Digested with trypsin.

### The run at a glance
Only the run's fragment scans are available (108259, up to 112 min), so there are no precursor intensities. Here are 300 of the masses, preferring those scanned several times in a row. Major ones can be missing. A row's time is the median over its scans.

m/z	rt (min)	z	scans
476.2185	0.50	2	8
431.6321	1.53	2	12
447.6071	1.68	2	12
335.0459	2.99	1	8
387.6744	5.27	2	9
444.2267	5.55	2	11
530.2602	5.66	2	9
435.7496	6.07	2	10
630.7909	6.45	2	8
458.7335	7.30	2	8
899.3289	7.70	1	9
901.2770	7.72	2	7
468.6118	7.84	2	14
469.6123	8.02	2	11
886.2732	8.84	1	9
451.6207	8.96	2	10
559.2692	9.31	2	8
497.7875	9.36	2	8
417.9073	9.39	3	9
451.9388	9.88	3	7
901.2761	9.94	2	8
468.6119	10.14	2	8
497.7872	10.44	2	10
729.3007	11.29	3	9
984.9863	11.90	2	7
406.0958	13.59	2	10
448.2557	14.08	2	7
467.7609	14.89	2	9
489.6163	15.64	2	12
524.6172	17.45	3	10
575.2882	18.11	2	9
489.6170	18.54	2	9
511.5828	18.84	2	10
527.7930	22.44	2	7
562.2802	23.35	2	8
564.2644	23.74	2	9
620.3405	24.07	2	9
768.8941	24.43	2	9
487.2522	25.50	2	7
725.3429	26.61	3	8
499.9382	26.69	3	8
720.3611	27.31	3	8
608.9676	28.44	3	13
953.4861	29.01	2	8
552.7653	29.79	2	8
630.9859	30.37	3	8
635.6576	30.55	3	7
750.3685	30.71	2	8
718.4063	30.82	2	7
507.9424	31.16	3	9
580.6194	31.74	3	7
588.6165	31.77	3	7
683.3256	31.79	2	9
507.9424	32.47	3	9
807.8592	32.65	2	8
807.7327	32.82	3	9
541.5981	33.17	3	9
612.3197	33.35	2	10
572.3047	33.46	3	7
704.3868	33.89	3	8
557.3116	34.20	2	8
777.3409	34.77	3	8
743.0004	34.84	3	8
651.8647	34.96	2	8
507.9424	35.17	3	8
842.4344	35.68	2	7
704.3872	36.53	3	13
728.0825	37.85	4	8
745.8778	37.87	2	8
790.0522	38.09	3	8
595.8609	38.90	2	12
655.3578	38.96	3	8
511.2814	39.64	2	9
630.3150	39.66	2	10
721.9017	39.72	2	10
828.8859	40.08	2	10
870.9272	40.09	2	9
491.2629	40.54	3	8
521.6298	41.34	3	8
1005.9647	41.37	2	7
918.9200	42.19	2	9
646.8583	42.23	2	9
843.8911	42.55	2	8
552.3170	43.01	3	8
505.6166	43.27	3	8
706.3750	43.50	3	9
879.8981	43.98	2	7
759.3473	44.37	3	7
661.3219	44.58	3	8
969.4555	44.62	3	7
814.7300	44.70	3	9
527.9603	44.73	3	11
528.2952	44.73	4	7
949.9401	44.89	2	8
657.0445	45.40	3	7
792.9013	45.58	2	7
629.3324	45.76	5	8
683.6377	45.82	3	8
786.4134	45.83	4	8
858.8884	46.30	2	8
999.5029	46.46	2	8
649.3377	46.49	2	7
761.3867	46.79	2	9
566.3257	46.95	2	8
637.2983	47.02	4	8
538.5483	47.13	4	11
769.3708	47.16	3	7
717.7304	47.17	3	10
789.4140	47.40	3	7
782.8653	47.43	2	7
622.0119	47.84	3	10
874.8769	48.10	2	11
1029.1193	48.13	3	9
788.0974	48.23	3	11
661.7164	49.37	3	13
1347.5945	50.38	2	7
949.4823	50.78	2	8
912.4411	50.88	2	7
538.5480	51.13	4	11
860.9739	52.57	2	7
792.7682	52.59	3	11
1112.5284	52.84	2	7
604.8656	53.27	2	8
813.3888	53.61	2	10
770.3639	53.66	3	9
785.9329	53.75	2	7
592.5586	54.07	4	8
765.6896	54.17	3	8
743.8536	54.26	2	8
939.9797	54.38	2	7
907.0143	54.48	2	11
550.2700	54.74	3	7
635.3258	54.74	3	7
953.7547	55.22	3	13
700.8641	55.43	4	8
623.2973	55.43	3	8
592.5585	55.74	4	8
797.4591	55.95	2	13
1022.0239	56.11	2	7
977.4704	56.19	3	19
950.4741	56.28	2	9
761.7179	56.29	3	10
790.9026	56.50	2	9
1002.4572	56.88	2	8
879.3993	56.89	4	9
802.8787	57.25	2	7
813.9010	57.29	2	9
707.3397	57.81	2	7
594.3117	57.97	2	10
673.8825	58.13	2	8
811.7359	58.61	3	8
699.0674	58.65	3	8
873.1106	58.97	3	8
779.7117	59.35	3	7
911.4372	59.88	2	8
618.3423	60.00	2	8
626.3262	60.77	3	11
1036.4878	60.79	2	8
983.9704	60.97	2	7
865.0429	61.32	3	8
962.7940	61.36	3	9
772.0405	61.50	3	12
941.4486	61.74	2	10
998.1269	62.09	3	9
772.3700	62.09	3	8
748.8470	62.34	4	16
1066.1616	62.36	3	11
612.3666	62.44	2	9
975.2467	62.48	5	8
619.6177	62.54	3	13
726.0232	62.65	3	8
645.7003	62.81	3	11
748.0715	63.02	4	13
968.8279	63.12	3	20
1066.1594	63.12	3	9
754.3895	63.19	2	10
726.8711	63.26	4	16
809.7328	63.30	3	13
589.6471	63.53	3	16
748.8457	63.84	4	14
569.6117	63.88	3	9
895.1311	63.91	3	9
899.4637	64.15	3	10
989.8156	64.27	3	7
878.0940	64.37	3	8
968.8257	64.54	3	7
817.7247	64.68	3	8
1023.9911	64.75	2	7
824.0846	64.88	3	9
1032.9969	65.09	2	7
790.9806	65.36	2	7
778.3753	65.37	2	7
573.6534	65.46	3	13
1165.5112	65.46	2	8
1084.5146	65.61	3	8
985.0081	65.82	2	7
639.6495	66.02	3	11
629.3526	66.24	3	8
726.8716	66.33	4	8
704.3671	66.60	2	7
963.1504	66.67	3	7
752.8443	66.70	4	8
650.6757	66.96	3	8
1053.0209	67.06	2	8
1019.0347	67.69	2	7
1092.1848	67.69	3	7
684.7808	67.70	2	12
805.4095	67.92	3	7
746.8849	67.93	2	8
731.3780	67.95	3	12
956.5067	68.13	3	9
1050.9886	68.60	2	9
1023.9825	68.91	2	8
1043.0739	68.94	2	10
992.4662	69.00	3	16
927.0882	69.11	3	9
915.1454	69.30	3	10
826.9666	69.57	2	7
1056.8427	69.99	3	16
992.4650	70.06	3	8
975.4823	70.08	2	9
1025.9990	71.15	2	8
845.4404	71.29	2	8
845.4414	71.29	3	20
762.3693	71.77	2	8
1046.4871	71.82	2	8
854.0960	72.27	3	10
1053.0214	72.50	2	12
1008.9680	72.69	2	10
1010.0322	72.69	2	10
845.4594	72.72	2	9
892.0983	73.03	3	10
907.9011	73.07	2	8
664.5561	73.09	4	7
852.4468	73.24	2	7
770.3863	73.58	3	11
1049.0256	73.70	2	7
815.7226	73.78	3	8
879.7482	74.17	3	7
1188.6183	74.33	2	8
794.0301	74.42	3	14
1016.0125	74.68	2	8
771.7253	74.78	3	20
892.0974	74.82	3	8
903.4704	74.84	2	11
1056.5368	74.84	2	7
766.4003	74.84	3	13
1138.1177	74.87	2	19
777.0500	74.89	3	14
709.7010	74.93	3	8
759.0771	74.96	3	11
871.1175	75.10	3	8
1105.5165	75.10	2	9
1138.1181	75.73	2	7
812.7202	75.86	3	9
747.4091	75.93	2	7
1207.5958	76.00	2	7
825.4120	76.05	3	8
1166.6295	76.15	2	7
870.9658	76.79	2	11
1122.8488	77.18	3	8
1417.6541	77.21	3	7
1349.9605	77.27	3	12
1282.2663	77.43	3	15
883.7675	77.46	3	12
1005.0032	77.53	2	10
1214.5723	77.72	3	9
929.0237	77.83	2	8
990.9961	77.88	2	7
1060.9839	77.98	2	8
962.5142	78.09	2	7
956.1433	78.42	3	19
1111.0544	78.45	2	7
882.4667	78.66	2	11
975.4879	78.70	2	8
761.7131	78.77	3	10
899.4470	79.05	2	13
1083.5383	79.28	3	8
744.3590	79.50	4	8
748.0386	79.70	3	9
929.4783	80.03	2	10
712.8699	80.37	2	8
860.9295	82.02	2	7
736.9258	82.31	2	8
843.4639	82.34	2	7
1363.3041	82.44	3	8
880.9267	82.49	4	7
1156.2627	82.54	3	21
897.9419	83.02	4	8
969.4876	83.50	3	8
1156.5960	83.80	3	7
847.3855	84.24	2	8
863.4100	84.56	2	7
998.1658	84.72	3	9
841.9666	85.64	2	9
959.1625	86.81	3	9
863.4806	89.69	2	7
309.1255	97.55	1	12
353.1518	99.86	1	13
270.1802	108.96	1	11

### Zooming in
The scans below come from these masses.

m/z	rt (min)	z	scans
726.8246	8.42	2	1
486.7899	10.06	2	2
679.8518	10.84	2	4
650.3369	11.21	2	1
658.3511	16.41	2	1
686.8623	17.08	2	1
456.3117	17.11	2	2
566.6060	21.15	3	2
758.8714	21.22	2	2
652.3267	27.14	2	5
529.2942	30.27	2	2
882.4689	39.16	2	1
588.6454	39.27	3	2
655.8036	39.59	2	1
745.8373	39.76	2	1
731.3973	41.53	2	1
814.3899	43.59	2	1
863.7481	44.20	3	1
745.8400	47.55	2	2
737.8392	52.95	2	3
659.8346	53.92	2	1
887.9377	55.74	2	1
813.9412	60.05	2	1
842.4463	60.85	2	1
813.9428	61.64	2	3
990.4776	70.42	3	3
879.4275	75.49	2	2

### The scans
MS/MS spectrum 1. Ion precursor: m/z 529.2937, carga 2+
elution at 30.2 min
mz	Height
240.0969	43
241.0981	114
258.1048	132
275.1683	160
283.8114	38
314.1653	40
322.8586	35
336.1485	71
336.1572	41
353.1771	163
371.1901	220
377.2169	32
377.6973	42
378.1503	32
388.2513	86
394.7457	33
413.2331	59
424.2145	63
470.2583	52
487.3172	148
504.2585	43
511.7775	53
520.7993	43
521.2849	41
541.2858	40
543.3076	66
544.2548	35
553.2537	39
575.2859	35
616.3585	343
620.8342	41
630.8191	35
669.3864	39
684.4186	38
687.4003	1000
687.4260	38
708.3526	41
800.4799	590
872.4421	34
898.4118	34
Interpretation: EQIAEVLGAK - 0.99
Fragment assignments:
- y3, 275.1683
- y4, 388.2513
- y5, 487.3172
- y6, 616.3585
- y7, 687.4003
- y8, 800.4799
- b2, 258.1048
- b3, 371.1901
- y7-H2O, 669.3864
- b2-H2O, 240.0969
- b3-H2O, 353.1771
- b4-H2O, 424.2145
- b5-H2O, 553.2537
- int IAE, 314.1653
- int IAEV, 413.2331

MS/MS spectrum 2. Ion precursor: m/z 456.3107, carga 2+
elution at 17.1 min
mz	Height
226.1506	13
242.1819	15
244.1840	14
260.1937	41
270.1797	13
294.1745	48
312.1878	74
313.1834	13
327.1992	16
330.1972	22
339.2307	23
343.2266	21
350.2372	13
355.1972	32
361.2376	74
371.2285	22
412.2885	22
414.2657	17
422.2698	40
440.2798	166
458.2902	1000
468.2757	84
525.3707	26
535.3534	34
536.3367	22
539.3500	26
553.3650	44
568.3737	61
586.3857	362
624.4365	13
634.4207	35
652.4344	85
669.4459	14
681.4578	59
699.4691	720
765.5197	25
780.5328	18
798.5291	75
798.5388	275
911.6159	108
Interpretation: IVLKPTLK - 0.99
Fragment assignments:
- y2, 260.1937
- y3, 361.2376
- y4, 458.2902
- y5, 586.3857
- y6, 699.4691
- y6^2+, 350.2372
- y7, 798.5388
- b6, 652.4344
- b7, 765.5197
- y2-H2O, 242.1819
- y3-H2O, 343.2266
- y4-H2O, 440.2798
- y5-H2O, 568.3737
- y6-H2O, 681.4578
- y7-H2O, 780.5328
- b6-H2O, 634.4207
- a6, 624.4365
- precursor, 911.6159
- int KP, 226.1506
- int PTL, 312.1878
- int KPT, 327.1992

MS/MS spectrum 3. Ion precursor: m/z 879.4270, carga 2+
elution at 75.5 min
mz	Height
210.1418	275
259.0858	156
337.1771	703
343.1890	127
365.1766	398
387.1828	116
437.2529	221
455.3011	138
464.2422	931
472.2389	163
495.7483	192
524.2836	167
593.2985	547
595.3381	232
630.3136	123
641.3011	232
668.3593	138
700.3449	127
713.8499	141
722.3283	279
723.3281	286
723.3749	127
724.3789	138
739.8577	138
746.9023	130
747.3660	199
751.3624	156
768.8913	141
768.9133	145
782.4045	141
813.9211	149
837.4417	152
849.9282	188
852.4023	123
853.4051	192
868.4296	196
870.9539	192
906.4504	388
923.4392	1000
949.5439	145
Interpretation: (pyro)-QGPVVEELAEEGYAVGK - 0.90
Fragment assignments:
- y7, 723.3749
- y8, 852.4023
- y9, 923.4392
- b4, 365.1766
- b5, 464.2422
- b6, 593.2985
- b7, 722.3283
- b9, 906.4504

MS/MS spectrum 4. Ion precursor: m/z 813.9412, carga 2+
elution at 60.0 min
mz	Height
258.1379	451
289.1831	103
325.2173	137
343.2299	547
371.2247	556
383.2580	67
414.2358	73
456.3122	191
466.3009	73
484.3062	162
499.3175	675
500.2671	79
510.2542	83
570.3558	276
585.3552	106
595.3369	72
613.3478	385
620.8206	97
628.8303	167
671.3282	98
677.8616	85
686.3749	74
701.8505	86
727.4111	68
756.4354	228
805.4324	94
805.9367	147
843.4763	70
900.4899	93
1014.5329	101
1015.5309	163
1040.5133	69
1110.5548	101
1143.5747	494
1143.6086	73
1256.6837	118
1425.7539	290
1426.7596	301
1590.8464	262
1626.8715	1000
Interpretation: TVGLIENGSWAPLAAK - 0.70; or TVGIIENGSWAPLAAK - 0.25
Mass alone cannot separate the I and L versions.
Fragment assignments for the leading candidate:
- y3, 289.1831
- y5, 499.3175
- y6, 570.3558
- y7, 756.4354
- y8, 843.4763
- y9, 900.4899
- y10, 1014.5329
- y11, 1143.5747
- y12, 1256.6837
- y12^2+, 628.8303
- y14, 1426.7596
- b4, 371.2247
- b5, 484.3062
- b6, 613.3478
- b7, 727.4111
- b5-H2O, 466.3009
- b6-H2O, 595.3369
- b10-NH3, 1040.5133
- b11-H2O, 1110.5548
- a4, 343.2299
- a5, 456.3122
- a6, 585.3552
- precursor-NH3^2+, 805.4324
- precursor, 1626.8715
- precursor-NH3^2+ 13C, 805.9367

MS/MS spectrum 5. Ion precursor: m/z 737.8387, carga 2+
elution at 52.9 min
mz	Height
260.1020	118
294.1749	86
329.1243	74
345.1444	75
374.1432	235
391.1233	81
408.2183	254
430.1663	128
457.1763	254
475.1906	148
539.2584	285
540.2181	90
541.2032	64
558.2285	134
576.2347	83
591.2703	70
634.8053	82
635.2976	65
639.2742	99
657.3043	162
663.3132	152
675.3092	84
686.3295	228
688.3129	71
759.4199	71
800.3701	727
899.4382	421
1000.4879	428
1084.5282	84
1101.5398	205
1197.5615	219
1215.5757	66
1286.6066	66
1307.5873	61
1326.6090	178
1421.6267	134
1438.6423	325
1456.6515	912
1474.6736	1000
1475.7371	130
Interpretation: MGANTTVNFMNFK - 0.99
Fragment assignments:
- y2, 294.1749
- y3, 408.2183
- y4, 539.2584
- y5, 686.3295
- y6, 800.3701
- y7, 899.4382
- y8, 1000.4879
- y9, 1101.5398
- y10, 1215.5757
- y11, 1286.6066
- b3, 260.1020
- b4, 374.1432
- b5, 475.1906
- b6, 576.2347
- b7, 675.3092
- y9-NH3, 1084.5282
- y10-H2O, 1197.5615
- y11-H2O^2+, 634.8053
- y11-NH3^2+, 635.2976
- y12-NH3, 1326.6090
- y12-H2O^2+, 663.3132
- b5-H2O, 457.1763
- b6-H2O, 558.2285
- b7-H2O, 657.3043
- precursor, 1474.6736

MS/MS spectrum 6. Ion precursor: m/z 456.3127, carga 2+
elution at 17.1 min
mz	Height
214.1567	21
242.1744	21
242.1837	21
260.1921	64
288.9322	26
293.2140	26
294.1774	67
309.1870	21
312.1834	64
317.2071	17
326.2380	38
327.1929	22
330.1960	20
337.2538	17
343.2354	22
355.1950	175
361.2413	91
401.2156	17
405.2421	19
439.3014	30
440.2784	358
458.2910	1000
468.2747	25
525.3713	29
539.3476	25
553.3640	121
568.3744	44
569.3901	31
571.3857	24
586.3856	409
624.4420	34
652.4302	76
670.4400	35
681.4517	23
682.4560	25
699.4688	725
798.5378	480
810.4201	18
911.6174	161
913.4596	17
Same precursor as scan 2 and at about the same time. The peaks in common include that scan's b6, y2, y3, y4, y5, y6 and y7.
Interpretation: IVLKPTLK - 0.99
Fragment assignments:
- y2, 260.1921
- y3, 361.2413
- y4, 458.2910
- y5, 586.3856
- y6, 699.4688
- y7, 798.5378
- b3, 326.2380
- b6, 652.4302
- y2-H2O, 242.1837
- y3-H2O, 343.2354
- y4-H2O, 440.2784
- y5-H2O, 568.3744
- y6-H2O, 681.4517
- precursor, 911.6174

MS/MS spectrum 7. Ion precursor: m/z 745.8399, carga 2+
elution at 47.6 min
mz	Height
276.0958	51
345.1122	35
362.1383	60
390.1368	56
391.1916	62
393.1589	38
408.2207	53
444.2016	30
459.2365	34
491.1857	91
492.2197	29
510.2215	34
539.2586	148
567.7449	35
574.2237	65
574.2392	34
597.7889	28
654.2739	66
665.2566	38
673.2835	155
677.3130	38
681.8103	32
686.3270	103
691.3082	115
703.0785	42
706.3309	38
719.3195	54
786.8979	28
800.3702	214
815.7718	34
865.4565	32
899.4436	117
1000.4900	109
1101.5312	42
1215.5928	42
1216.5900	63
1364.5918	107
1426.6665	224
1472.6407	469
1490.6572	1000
Relative to scan 5, the neutral mass is about 16.00 Da heavier. Recurring here: that scan's y3, y4, y5, y6, y7, y8, y9 and y10. Moved by the same mass: that scan's b4 to 390.1368, b5 to 491.1857, b7 to 691.3082.
Interpretation: M(ox)GANTTVNFMNFK - 0.99
Fragment assignments:
- y3, 408.2207
- y4, 539.2586
- y5, 686.3270
- y6, 800.3702
- y7, 899.4436
- y8, 1000.4900
- y9, 1101.5312
- y10, 1215.5928
- b3, 276.0958
- b4, 390.1368
- b5, 491.1857
- b7, 691.3082
- y3-NH3, 391.1916
- b6-H2O, 574.2237
- b7-H2O, 673.2835
- precursor, 1490.6572
- int NFM, 393.1589
- int VNFM, 492.2197

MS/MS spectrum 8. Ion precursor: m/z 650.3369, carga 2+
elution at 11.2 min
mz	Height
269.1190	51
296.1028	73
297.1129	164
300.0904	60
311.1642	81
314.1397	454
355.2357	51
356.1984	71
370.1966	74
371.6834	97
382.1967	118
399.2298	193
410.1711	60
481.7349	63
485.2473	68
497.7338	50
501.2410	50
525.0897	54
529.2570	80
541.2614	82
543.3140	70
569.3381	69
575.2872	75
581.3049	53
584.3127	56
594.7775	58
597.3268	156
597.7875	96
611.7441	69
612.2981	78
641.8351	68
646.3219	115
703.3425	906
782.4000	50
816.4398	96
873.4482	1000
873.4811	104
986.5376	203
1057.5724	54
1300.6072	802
Interpretation: GGQAIGIGAGQQSR - 0.99
Fragment assignments:
- y5, 575.2872
- y6, 646.3219
- y7, 703.3425
- y8, 816.4398
- y9, 873.4482
- y10, 986.5376
- y11, 1057.5724
- b4, 314.1397
- b7, 597.3268
- b10, 782.4000
- y4-NH3, 501.2410
- y10-NH3^2+, 485.2473
- y12-H2O^2+, 584.3127
- b4-NH3, 297.1129
- a7, 569.3381
- precursor-NH3^2+, 641.8351

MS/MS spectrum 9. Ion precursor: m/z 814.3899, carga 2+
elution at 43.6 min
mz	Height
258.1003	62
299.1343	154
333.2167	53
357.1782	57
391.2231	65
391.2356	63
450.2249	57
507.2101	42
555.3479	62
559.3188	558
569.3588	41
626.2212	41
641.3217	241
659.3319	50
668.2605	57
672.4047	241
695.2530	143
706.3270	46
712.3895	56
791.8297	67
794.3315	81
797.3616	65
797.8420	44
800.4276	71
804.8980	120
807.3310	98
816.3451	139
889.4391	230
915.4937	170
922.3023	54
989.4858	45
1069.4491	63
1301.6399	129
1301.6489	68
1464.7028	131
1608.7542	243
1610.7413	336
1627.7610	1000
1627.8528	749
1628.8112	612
Interpretation: YYSNNANELPAPFK - 0.90
Fragment assignments:
- y3, 391.2356
- y5, 559.3188
- y6, 672.4047
- y8, 915.4937
- y12, 1301.6489
- y13, 1464.7028
- b9, 1069.4491
- a2, 299.1343
- precursor, 1627.7610
- int NEL, 357.1782

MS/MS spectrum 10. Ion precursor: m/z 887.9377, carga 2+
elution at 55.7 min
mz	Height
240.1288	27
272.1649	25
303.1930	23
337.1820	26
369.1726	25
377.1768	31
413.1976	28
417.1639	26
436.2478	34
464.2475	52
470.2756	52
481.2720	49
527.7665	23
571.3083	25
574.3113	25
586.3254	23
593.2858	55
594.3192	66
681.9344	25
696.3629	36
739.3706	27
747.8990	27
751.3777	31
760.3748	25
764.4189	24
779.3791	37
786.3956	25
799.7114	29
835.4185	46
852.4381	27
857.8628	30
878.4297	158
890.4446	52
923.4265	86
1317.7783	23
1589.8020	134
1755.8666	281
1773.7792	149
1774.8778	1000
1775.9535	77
Interpretation: QGPVVEELAEEGYAVGK - 0.90
Fragment assignments:
- y6, 594.3192
- y15, 1589.8020
- b5, 481.2720
- b8, 852.4381
- y15-H2O^2+, 786.3956
- b5-NH3, 464.2475
- b6-NH3, 593.2858
- b8-NH3, 835.4185
- precursor, 1774.8778

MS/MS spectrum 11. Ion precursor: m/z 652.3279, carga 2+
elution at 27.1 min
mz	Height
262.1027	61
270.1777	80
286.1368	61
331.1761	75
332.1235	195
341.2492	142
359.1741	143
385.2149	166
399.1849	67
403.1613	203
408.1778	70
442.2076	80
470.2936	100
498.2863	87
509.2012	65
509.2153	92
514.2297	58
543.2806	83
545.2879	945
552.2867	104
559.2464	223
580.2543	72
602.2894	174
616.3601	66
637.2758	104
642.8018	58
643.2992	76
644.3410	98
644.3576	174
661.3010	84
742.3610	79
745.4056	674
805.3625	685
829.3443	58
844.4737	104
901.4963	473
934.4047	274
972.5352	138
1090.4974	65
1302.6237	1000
Interpretation: AEMAGVTVPAETK - 0.99
Fragment assignments:
- y5, 545.2879
- y6, 644.3576
- y7, 745.4056
- y8, 844.4737
- y9, 901.4963
- y10, 972.5352
- y11^2+, 552.2867
- b3, 332.1235
- b4, 403.1613
- b6, 559.2464
- y11-H2O^2+, 543.2806
- int MAGV, 359.1741
- int PAET, 399.1849

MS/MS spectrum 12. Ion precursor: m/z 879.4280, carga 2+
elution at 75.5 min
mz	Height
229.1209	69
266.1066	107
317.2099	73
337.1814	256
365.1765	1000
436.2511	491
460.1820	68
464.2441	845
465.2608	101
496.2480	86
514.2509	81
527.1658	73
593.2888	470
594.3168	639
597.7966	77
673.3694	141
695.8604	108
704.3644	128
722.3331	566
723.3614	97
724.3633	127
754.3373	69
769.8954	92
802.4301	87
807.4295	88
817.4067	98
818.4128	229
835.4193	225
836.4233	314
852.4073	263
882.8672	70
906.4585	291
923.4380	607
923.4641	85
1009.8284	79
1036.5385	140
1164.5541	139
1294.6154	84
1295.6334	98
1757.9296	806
The same precursor as scan 3 and at about the same time. The peaks in common include that scan's b4, b5, b6, b7, b9, y7, y8 and y9.
Interpretation: (pyro)-QGPVVEELAEEGYAVGK - 0.99
Fragment assignments:
- y6, 594.3168
- y7, 723.3614
- y8, 852.4073
- y9, 923.4380
- y10, 1036.5385
- y12, 1294.6154
- b4, 365.1765
- b5, 464.2441
- b6, 593.2888
- b7, 722.3331
- b8, 835.4193
- b9, 906.4585
- b11, 1164.5541
- b8-H2O, 817.4067
- a5, 436.2511

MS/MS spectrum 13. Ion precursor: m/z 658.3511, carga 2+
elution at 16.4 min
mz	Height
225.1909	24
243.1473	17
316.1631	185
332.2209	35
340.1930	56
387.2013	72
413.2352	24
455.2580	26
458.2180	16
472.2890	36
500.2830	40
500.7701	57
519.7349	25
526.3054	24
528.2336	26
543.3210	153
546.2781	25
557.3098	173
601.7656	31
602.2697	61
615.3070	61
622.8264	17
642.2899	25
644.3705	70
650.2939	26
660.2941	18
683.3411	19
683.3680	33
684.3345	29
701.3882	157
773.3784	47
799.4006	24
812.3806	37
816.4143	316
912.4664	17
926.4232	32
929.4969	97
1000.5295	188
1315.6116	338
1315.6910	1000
Interpretation: AMIALDGTPNKGK - 0.99
Fragment assignments:
- y3, 332.2209
- y5, 543.3210
- y6, 644.3705
- y7, 701.3882
- y8, 816.4143
- y9, 929.4969
- y10, 1000.5295
- y10^2+, 500.7701
- y11^2+, 557.3098
- y12^2+, 622.8264
- b3, 316.1631
- b4, 387.2013
- b5, 500.2830
- b6, 615.3070
- b8, 773.3784
- y7-H2O, 683.3680
- y8-NH3, 799.4006
- y9-NH3, 912.4664
- a5, 472.2890
- precursor, 1315.6910
- int PNK, 340.1930
- int IALD, 413.2352

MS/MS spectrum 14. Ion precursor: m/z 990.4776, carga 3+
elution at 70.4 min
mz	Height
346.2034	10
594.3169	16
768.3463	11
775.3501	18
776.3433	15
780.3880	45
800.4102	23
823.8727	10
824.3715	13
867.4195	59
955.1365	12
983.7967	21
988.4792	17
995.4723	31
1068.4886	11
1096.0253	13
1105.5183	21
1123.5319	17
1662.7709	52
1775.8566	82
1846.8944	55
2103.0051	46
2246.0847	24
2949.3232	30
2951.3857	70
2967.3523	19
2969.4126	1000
Interpretation: SKGLEEGVDNYGWNLLAQQSGEFTQAK - 0.90
Fragment assignments:
- y3, 346.2034
- y5, 594.3169
- y7, 780.3880
- y8, 867.4195
- y9, 995.4723
- y10, 1123.5319
- b8, 800.4102
- b14^2+, 775.3501
- b15, 1662.7709
- b16, 1775.8566
- b17, 1846.8944
- b19, 2103.0051
- y10-H2O, 1105.5183
- precursor, 2969.4126

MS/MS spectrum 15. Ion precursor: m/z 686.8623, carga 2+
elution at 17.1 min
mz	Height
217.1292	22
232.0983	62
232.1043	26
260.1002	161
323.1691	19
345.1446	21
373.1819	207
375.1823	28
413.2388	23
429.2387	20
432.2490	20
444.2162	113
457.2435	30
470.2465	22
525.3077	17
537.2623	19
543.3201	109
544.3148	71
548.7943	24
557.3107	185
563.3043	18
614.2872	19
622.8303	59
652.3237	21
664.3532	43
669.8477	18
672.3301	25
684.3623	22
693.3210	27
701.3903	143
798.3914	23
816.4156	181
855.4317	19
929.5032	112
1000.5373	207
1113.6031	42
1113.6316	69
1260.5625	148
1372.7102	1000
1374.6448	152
Against scan 13, the neutral mass is about 57.02 Da heavier. Shared peaks include scan 13's y5, y7, y8, y9, y10 and y12^2+. Shifted by that mass: scan 13's b3 to 373.1819, b5 to 557.3107, b6 to 672.3301.
Interpretation: (cam)-AMIALDGTPNKGK - 0.90
Fragment assignments:
- y5, 543.3201
- y7, 701.3903
- y8, 816.4156
- y9, 929.5032
- y10, 1000.5373
- y11, 1113.6316
- y12^2+, 622.8303
- b2, 260.1002
- b3, 373.1819
- b5, 557.3107
- b6, 672.3301
- y4-NH3, 429.2387
- y7-NH3, 684.3623
- y8-H2O, 798.3914
- y11-NH3^2+, 548.7943
- precursor, 1372.7102
- int IALD, 413.2388

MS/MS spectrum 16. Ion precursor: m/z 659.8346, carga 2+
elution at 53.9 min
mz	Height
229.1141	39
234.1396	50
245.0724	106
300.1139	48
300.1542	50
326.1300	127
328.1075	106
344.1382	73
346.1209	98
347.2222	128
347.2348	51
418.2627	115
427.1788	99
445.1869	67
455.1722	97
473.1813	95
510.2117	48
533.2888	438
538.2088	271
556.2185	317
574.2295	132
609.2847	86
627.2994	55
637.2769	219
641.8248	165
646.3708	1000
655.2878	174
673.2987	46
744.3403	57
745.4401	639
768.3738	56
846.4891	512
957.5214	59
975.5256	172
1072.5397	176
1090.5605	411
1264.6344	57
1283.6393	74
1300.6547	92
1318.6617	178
Interpretation: EVDETVLDALSK - 0.99
Fragment assignments:
- y2, 234.1396
- y3, 347.2222
- y4, 418.2627
- y5, 533.2888
- y6, 646.3708
- y7, 745.4401
- y8, 846.4891
- y9, 975.5256
- y10, 1090.5605
- b2, 229.1141
- b3, 344.1382
- b4, 473.1813
- b5, 574.2295
- b6, 673.2987
- y9-H2O, 957.5214
- y10-H2O, 1072.5397
- b3-H2O, 326.1300
- b4-H2O, 455.1722
- b5-H2O, 556.2185
- b6-H2O, 655.2878
- b7-H2O, 768.3738
- a4, 445.1869
- precursor, 1318.6617
- int LDA, 300.1542
- int DET, 346.1209

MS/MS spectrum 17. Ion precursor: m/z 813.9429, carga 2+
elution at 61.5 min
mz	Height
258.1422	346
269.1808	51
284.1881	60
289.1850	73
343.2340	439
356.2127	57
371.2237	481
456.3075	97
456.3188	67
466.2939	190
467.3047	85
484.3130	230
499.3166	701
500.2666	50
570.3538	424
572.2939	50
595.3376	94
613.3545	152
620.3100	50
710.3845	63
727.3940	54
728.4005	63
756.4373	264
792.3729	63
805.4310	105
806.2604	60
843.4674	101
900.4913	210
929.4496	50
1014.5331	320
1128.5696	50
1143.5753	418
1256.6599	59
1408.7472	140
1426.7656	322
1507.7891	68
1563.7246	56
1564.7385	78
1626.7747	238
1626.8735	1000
Interpretation: TVGLIENGSWAPLAAK - 0.70; or TVGIIENGSWAPLAAK - 0.25
Mass alone cannot separate the I and L versions.
Fragment assignments for the leading candidate:
- y3, 289.1850
- y5, 499.3166
- y6, 570.3538
- y7, 756.4373
- y8, 843.4674
- y9, 900.4913
- y10, 1014.5331
- y11, 1143.5753
- y11^2+, 572.2939
- y12, 1256.6599
- y14, 1426.7656
- b3, 258.1422
- b4, 371.2237
- b5, 484.3130
- b6, 613.3545
- b7, 727.3940
- b11, 1128.5696
- y12-NH3^2+, 620.3100
- y14-H2O, 1408.7472
- b5-H2O, 466.2939
- b6-H2O, 595.3376
- a4, 343.2340
- a5, 456.3188
- precursor-NH3^2+, 805.4310
- precursor, 1626.8735

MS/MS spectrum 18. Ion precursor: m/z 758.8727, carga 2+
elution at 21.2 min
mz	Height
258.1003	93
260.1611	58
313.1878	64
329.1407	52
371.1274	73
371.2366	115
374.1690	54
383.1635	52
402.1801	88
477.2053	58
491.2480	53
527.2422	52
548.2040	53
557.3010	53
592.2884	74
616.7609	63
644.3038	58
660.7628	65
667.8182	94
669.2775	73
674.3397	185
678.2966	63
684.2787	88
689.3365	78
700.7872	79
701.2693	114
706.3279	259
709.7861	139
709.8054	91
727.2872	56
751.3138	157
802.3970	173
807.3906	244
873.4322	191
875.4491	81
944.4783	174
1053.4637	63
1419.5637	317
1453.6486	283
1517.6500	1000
Interpretation: LAQEMAAQTSDPVR - 0.90
Fragment assignments:
- y3, 371.2366
- y6, 674.3397
- y7, 802.3970
- y8, 873.4322
- y9, 944.4783
- b3, 313.1878
- b6, 644.3038

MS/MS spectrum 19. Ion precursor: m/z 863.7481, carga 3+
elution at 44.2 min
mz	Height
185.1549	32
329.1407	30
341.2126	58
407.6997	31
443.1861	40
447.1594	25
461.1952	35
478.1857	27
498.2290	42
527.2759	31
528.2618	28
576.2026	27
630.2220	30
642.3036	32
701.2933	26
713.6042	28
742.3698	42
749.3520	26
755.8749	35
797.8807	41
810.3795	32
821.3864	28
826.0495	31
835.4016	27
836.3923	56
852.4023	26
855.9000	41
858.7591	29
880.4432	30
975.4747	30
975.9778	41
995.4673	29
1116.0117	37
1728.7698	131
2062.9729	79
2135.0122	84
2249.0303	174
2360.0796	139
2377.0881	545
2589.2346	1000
Interpretation: IVQDADYIYREEVDNAAADYKK - 0.90
Fragment assignments:
- y8, 880.4432
- y9, 995.4673
- y14^2+, 836.3923
- y17, 2062.9729
- y19, 2249.0303
- y20, 2377.0881
- y21^3+, 826.0495
- b3, 341.2126
- b5, 527.2759
- b6, 642.3036
- b13^2+, 797.8807
- y19-H2O^2+, 1116.0117
- int VDN, 329.1407

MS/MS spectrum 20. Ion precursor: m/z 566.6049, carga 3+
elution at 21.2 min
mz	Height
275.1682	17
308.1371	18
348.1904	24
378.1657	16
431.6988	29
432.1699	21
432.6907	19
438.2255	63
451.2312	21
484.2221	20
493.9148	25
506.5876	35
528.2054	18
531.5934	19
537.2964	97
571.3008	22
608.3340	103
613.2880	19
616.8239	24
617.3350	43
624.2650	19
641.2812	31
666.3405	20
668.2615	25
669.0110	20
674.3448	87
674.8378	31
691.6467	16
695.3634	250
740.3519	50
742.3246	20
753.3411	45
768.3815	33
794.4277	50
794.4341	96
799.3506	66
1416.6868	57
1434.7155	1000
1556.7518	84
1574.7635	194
Interpretation: unidentified

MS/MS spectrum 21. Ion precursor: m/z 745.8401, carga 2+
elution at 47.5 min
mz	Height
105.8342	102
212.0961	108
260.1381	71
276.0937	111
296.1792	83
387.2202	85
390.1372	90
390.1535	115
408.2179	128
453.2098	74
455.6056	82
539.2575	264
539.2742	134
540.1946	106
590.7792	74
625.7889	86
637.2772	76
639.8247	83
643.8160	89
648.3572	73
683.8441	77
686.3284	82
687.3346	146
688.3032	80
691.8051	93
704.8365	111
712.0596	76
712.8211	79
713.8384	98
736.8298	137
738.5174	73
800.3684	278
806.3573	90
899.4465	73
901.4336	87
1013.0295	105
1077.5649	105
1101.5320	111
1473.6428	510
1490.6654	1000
The same precursor as scan 7 and at about the same time. Shared peaks include that scan's b3, b4, y3, y4, y5, y6, y7 and y9.
Interpretation: M(ox)GANTTVNFMNFK - 0.99
Fragment assignments:
- y3, 408.2179
- y4, 539.2575
- y5, 686.3284
- y6, 800.3684
- y7, 899.4465
- y9, 1101.5320
- y11^2+, 643.8160
- b3, 276.0937
- b4, 390.1372
- precursor-CH4SO^2+, 713.8384
- precursor-H2O^2+, 736.8298
- precursor, 1490.6654

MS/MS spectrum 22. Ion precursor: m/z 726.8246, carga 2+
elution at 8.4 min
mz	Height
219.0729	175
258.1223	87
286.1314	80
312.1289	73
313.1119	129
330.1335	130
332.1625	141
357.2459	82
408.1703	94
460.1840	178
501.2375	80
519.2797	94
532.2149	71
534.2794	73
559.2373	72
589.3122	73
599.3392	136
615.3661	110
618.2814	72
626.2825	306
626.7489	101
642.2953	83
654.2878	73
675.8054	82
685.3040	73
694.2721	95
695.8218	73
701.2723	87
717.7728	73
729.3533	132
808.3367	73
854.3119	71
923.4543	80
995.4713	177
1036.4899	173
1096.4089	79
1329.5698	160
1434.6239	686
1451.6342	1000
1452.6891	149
Interpretation: SNQSNC(cam)YNQKPI - 0.75
Fragment assignments:
- y3, 357.2459
- y5, 599.3392
- y8, 1036.4899
- y10^2+, 626.2825
- b3, 330.1335
- b7, 854.3119
- b9, 1096.4089
- b3-H2O, 312.1289
- b3-NH3, 313.1119

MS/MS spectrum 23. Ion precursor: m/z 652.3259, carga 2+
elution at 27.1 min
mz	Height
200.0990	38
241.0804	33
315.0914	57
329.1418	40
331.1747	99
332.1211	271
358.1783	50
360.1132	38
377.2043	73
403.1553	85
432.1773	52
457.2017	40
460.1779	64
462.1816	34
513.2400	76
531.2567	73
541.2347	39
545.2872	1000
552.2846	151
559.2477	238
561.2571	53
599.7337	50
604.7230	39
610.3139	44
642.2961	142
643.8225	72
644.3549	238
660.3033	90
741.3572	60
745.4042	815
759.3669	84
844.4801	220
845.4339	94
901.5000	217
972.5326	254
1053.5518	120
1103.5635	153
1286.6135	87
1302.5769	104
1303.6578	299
The same precursor as scan 11 and at about the same time. The peaks in common include that scan's b6, y5, y6, y7, y8, y9, y10 and y11^2+.
Interpretation: AEMAGVTVPAETK - 0.99
Fragment assignments:
- y3, 377.2043
- y5, 545.2872
- y6, 644.3549
- y7, 745.4042
- y8, 844.4801
- y9, 901.5000
- y10, 972.5326
- y11, 1103.5635
- y11^2+, 552.2846
- b3, 332.1211
- b4, 403.1553
- b5, 460.1779
- b6, 559.2477
- b7, 660.3033
- b8, 759.3669
- b6-H2O, 541.2347
- b7-H2O, 642.2961
- b8-H2O, 741.3572
- a6, 531.2567
- precursor-NH3^2+, 643.8225

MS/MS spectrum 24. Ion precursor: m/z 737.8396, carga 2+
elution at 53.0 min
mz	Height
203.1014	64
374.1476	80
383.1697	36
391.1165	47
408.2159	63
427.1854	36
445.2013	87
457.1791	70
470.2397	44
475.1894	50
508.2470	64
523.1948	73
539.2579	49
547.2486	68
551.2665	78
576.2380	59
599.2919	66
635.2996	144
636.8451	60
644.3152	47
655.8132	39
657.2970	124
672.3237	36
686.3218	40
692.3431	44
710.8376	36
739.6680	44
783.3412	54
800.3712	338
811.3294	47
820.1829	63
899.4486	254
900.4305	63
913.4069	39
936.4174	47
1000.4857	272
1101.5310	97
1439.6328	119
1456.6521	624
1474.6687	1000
The same precursor as scan 5 and at about the same time. Shared peaks include that scan's b6, y3, y4, y5, y6, y7, y8 and y9.
Interpretation: MGANTTVNFMNFK - 0.99
Fragment assignments:
- y3, 408.2159
- y4, 539.2579
- y5, 686.3218
- y6, 800.3712
- y7, 899.4486
- y8, 1000.4857
- y9, 1101.5310
- y9^2+, 551.2665
- y12^2+, 672.3237
- b4, 374.1476
- b5, 475.1894
- b6, 576.2380
- b9, 936.4174
- y6-NH3, 783.3412
- y10-H2O^2+, 599.2919
- y11-NH3^2+, 635.2996
- b5-H2O, 457.1791
- b7-H2O, 657.2970
- precursor, 1474.6687

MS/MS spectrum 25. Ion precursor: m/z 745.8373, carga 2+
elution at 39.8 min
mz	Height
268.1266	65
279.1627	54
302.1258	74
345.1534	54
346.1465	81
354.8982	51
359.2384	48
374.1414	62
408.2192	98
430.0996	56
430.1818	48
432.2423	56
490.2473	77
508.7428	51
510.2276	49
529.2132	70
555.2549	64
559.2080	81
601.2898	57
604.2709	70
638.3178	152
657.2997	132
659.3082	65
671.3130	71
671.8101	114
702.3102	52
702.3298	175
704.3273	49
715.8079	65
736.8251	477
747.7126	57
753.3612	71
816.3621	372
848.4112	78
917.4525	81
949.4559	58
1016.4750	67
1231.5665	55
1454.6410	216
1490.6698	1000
Relative to scan 24, the neutral mass is about 16.00 Da heavier. The peaks in common include that scan's b4 and y3. Moved by the same mass: scan 24's y4 to 555.2549, y5 to 702.3298, y6 to 816.3621, y8 to 1016.4750.
Interpretation: MGANTTVNFM(ox)NFK - 0.99
Fragment assignments:
- y3, 408.2192
- y4, 555.2549
- y5, 702.3298
- y6, 816.3621
- y8, 1016.4750
- y8^2+, 508.7428
- y10, 1231.5665
- b4, 374.1414
- y12-H2O^2+, 671.3130
- y12-NH3^2+, 671.8101
- b6-NH3, 559.2080
- b7-H2O, 657.2997
- precursor-H2O^2+, 736.8251
- precursor, 1490.6698

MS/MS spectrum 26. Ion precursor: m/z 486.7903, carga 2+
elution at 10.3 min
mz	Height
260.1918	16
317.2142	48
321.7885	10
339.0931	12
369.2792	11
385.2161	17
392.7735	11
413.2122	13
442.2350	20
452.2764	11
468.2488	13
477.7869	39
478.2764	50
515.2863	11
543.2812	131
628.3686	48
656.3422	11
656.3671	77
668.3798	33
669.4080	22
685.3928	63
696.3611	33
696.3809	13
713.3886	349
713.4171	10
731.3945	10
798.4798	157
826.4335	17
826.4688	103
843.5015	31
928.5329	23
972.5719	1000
Interpretation: REVTGLGLK - 0.99
Fragment assignments:
- y2, 260.1918
- y3, 317.2142
- b3, 385.2161
- b5, 543.2812
- b6, 656.3671
- b7, 713.3886
- b8, 826.4688
- b4-H2O, 468.2488
- b7-NH3, 696.3611
- a5, 515.2863
- a6, 628.3686
- a7, 685.3928
- a8, 798.4798
- precursor-H2O^2+, 477.7869
- precursor-NH3^2+, 478.2764
- precursor, 972.5719

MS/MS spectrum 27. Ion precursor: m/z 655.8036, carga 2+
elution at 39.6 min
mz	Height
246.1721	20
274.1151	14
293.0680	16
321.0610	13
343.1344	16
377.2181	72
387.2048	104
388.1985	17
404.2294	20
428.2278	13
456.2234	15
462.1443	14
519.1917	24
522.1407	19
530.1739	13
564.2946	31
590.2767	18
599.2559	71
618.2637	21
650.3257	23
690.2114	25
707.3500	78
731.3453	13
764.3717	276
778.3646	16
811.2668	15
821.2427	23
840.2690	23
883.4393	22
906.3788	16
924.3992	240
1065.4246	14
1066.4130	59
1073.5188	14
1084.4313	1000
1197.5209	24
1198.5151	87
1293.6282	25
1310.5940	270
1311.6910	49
Interpretation: IIC(cam)C(cam)GGSWMVK - 0.99
Fragment assignments:
- y3, 377.2181
- y5, 650.3257
- y6, 707.3500
- y7, 764.3717
- y8, 924.3992
- y9, 1084.4313
- y10, 1197.5209
- y10^2+, 599.2559
- b3, 387.2048
- b9, 1065.4246
- y8-H2O, 906.3788
- y9-H2O, 1066.4130
- precursor, 1310.5940
- int SW, 274.1151

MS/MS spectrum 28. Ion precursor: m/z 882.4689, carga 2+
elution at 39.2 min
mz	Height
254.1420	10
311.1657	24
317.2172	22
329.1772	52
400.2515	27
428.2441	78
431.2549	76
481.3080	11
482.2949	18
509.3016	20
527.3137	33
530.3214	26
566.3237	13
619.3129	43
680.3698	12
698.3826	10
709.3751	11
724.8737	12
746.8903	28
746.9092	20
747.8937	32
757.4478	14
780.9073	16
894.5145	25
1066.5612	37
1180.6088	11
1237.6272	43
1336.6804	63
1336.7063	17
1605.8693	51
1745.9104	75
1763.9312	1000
Interpretation: ASIGVVGNGDHNLVNIGK - 0.99
Fragment assignments:
- y3, 317.2172
- y4, 431.2549
- y5, 530.3214
- y7, 757.4478
- y8, 894.5145
- y10, 1066.5612
- y11, 1180.6088
- y12, 1237.6272
- y12^2+, 619.3129
- y13, 1336.7063
- y15^2+, 746.8903
- y16, 1605.8693
- b4, 329.1772
- b5, 428.2441
- b6, 527.3137
- b8, 698.3826
- b16^2+, 780.9073
- y14-H2O^2+, 709.3751
- b4-H2O, 311.1657
- b6-H2O, 509.3016
- b7-H2O, 566.3237
- b8-H2O, 680.3698
- a5, 400.2515
- precursor, 1763.9312

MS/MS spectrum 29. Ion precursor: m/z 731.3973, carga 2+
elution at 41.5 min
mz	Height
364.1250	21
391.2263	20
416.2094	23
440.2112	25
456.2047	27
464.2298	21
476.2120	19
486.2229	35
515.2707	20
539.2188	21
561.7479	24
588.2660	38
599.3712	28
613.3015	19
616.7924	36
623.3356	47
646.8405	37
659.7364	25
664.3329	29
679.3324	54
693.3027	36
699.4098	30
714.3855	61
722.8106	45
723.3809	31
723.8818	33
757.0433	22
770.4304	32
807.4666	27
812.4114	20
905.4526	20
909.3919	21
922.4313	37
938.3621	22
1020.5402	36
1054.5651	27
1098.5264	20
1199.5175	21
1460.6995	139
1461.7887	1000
Interpretation: KAELEIVTSTWGK - 0.55
Fragment assignments:
- y6, 679.3324
- y9, 1020.5402
- b10-H2O, 1054.5651
- precursor, 1461.7887

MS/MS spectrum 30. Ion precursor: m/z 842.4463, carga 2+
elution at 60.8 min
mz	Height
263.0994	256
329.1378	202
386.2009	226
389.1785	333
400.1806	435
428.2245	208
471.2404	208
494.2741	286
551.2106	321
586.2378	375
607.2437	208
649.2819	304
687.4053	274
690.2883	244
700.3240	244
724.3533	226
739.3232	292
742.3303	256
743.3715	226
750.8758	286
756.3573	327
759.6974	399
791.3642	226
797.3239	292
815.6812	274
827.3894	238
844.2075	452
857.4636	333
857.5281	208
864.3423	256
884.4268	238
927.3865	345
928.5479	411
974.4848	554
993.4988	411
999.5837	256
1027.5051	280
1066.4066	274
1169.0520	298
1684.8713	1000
Interpretation: AQEAVDAAAGILEGQIK - 0.90
Fragment assignments:
- y6, 687.4053
- y9, 928.5479
- y10, 999.5837
- b4, 400.1806
- b8, 756.3573
- b9, 827.3894
- b8-NH3, 739.3232

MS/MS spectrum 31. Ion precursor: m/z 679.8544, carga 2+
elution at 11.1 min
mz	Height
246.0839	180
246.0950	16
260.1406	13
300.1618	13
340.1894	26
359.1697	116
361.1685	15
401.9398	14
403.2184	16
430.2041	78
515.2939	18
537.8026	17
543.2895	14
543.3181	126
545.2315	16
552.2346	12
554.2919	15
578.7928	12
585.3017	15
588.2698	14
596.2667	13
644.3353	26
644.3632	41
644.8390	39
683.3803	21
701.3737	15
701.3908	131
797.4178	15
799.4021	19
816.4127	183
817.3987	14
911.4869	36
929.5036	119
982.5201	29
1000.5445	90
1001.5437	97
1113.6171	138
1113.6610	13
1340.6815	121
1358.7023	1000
Against scan 15, the neutral mass is about 14.02 Da lighter. Shared peaks include that scan's y5, y7, y8, y9, y10 and y11. Moved by the same mass: that scan's b3 to 359.1697, b5 to 543.2895.
Interpretation: (carb)-AMIALDGTPNKGK - 0.65
Fragment assignments:
- y5, 543.3181
- y6, 644.3632
- y7, 701.3908
- y8, 816.4127
- y9, 929.5036
- y10, 1000.5445
- y11, 1113.6171
- b2, 246.0950
- b3, 359.1697
- b4, 430.2041
- b5, 543.2895
- y7-H2O, 683.3803
- y8-NH3, 799.4021
- y9-H2O, 911.4869
- y10-H2O, 982.5201
- a5, 515.2939
- precursor, 1358.7023
- int NKG, 300.1618
- y10 13C, 1001.5437

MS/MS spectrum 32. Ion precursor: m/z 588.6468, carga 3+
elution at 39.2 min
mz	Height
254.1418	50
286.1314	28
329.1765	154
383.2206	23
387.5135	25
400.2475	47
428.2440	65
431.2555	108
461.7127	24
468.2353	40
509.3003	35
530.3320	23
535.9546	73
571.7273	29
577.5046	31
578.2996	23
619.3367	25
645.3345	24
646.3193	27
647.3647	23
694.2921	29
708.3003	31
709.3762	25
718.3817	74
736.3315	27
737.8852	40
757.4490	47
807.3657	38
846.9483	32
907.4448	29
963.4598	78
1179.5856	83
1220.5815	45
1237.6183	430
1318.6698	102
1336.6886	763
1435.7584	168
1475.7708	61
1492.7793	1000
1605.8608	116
The same neutral mass as scan 28, in a different charge state and at about the same time. The peaks in common include scan 28's b4, b5, y4, y5, y7, y12, y13 and y16.
Interpretation: ASIGVVGNGDHNLVNIGK - 0.99
Fragment assignments:
- y4, 431.2555
- y5, 530.3320
- y7, 757.4490
- y12, 1237.6183
- y13, 1336.6886
- y14, 1435.7584
- y14^2+, 718.3817
- y15, 1492.7793
- y16, 1605.8608
- y16^3+, 535.9546
- y17^2+, 846.9483
- b4, 329.1765
- b5, 428.2440
- y12-NH3, 1220.5815
- y13-H2O, 1318.6698
- y14-H2O^2+, 709.3762
- y15-NH3, 1475.7708
- y15-H2O^2+, 737.8852
- b6-H2O, 509.3003

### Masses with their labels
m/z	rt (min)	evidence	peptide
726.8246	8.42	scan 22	SNQSNC(cam)YNQKPI (uncertain)
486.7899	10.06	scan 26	REVTGLGLK
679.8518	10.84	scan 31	(carb)-AMIALDGTPNKGK (uncertain)
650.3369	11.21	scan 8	GGQAIGIGAGQQSR
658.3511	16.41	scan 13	AMIALDGTPNKGK
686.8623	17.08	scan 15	(cam)-AMIALDGTPNKGK
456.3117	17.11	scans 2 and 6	IVLKPTLK
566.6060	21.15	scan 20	unknown
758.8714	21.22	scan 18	LAQEMAAQTSDPVR
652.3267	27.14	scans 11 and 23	AEMAGVTVPAETK
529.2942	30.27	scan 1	EQIAEVLGAK
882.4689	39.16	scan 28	ASIGVVGNGDHNLVNIGK
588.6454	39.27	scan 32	ASIGVVGNGDHNLVNIGK
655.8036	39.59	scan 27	IIC(cam)C(cam)GGSWMVK
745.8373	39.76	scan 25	MGANTTVNFM(ox)NFK
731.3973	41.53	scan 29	KAELEIVTSTWGK (uncertain)
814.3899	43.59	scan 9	YYSNNANELPAPFK
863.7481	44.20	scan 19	IVQDADYIYREEVDNAAADYKK
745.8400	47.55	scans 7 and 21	M(ox)GANTTVNFMNFK
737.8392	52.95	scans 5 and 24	MGANTTVNFMNFK
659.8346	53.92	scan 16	EVDETVLDALSK
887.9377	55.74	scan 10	QGPVVEELAEEGYAVGK
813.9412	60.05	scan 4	TVGLIENGSWAPLAAK (I or L uncertain)
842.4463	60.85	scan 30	AQEAVDAAAGILEGQIK
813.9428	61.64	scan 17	TVGLIENGSWAPLAAK (I or L uncertain)
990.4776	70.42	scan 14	SKGLEEGVDNYGWNLLAQQSGEFTQAK
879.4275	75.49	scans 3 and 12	(pyro)-QGPVVEELAEEGYAVGK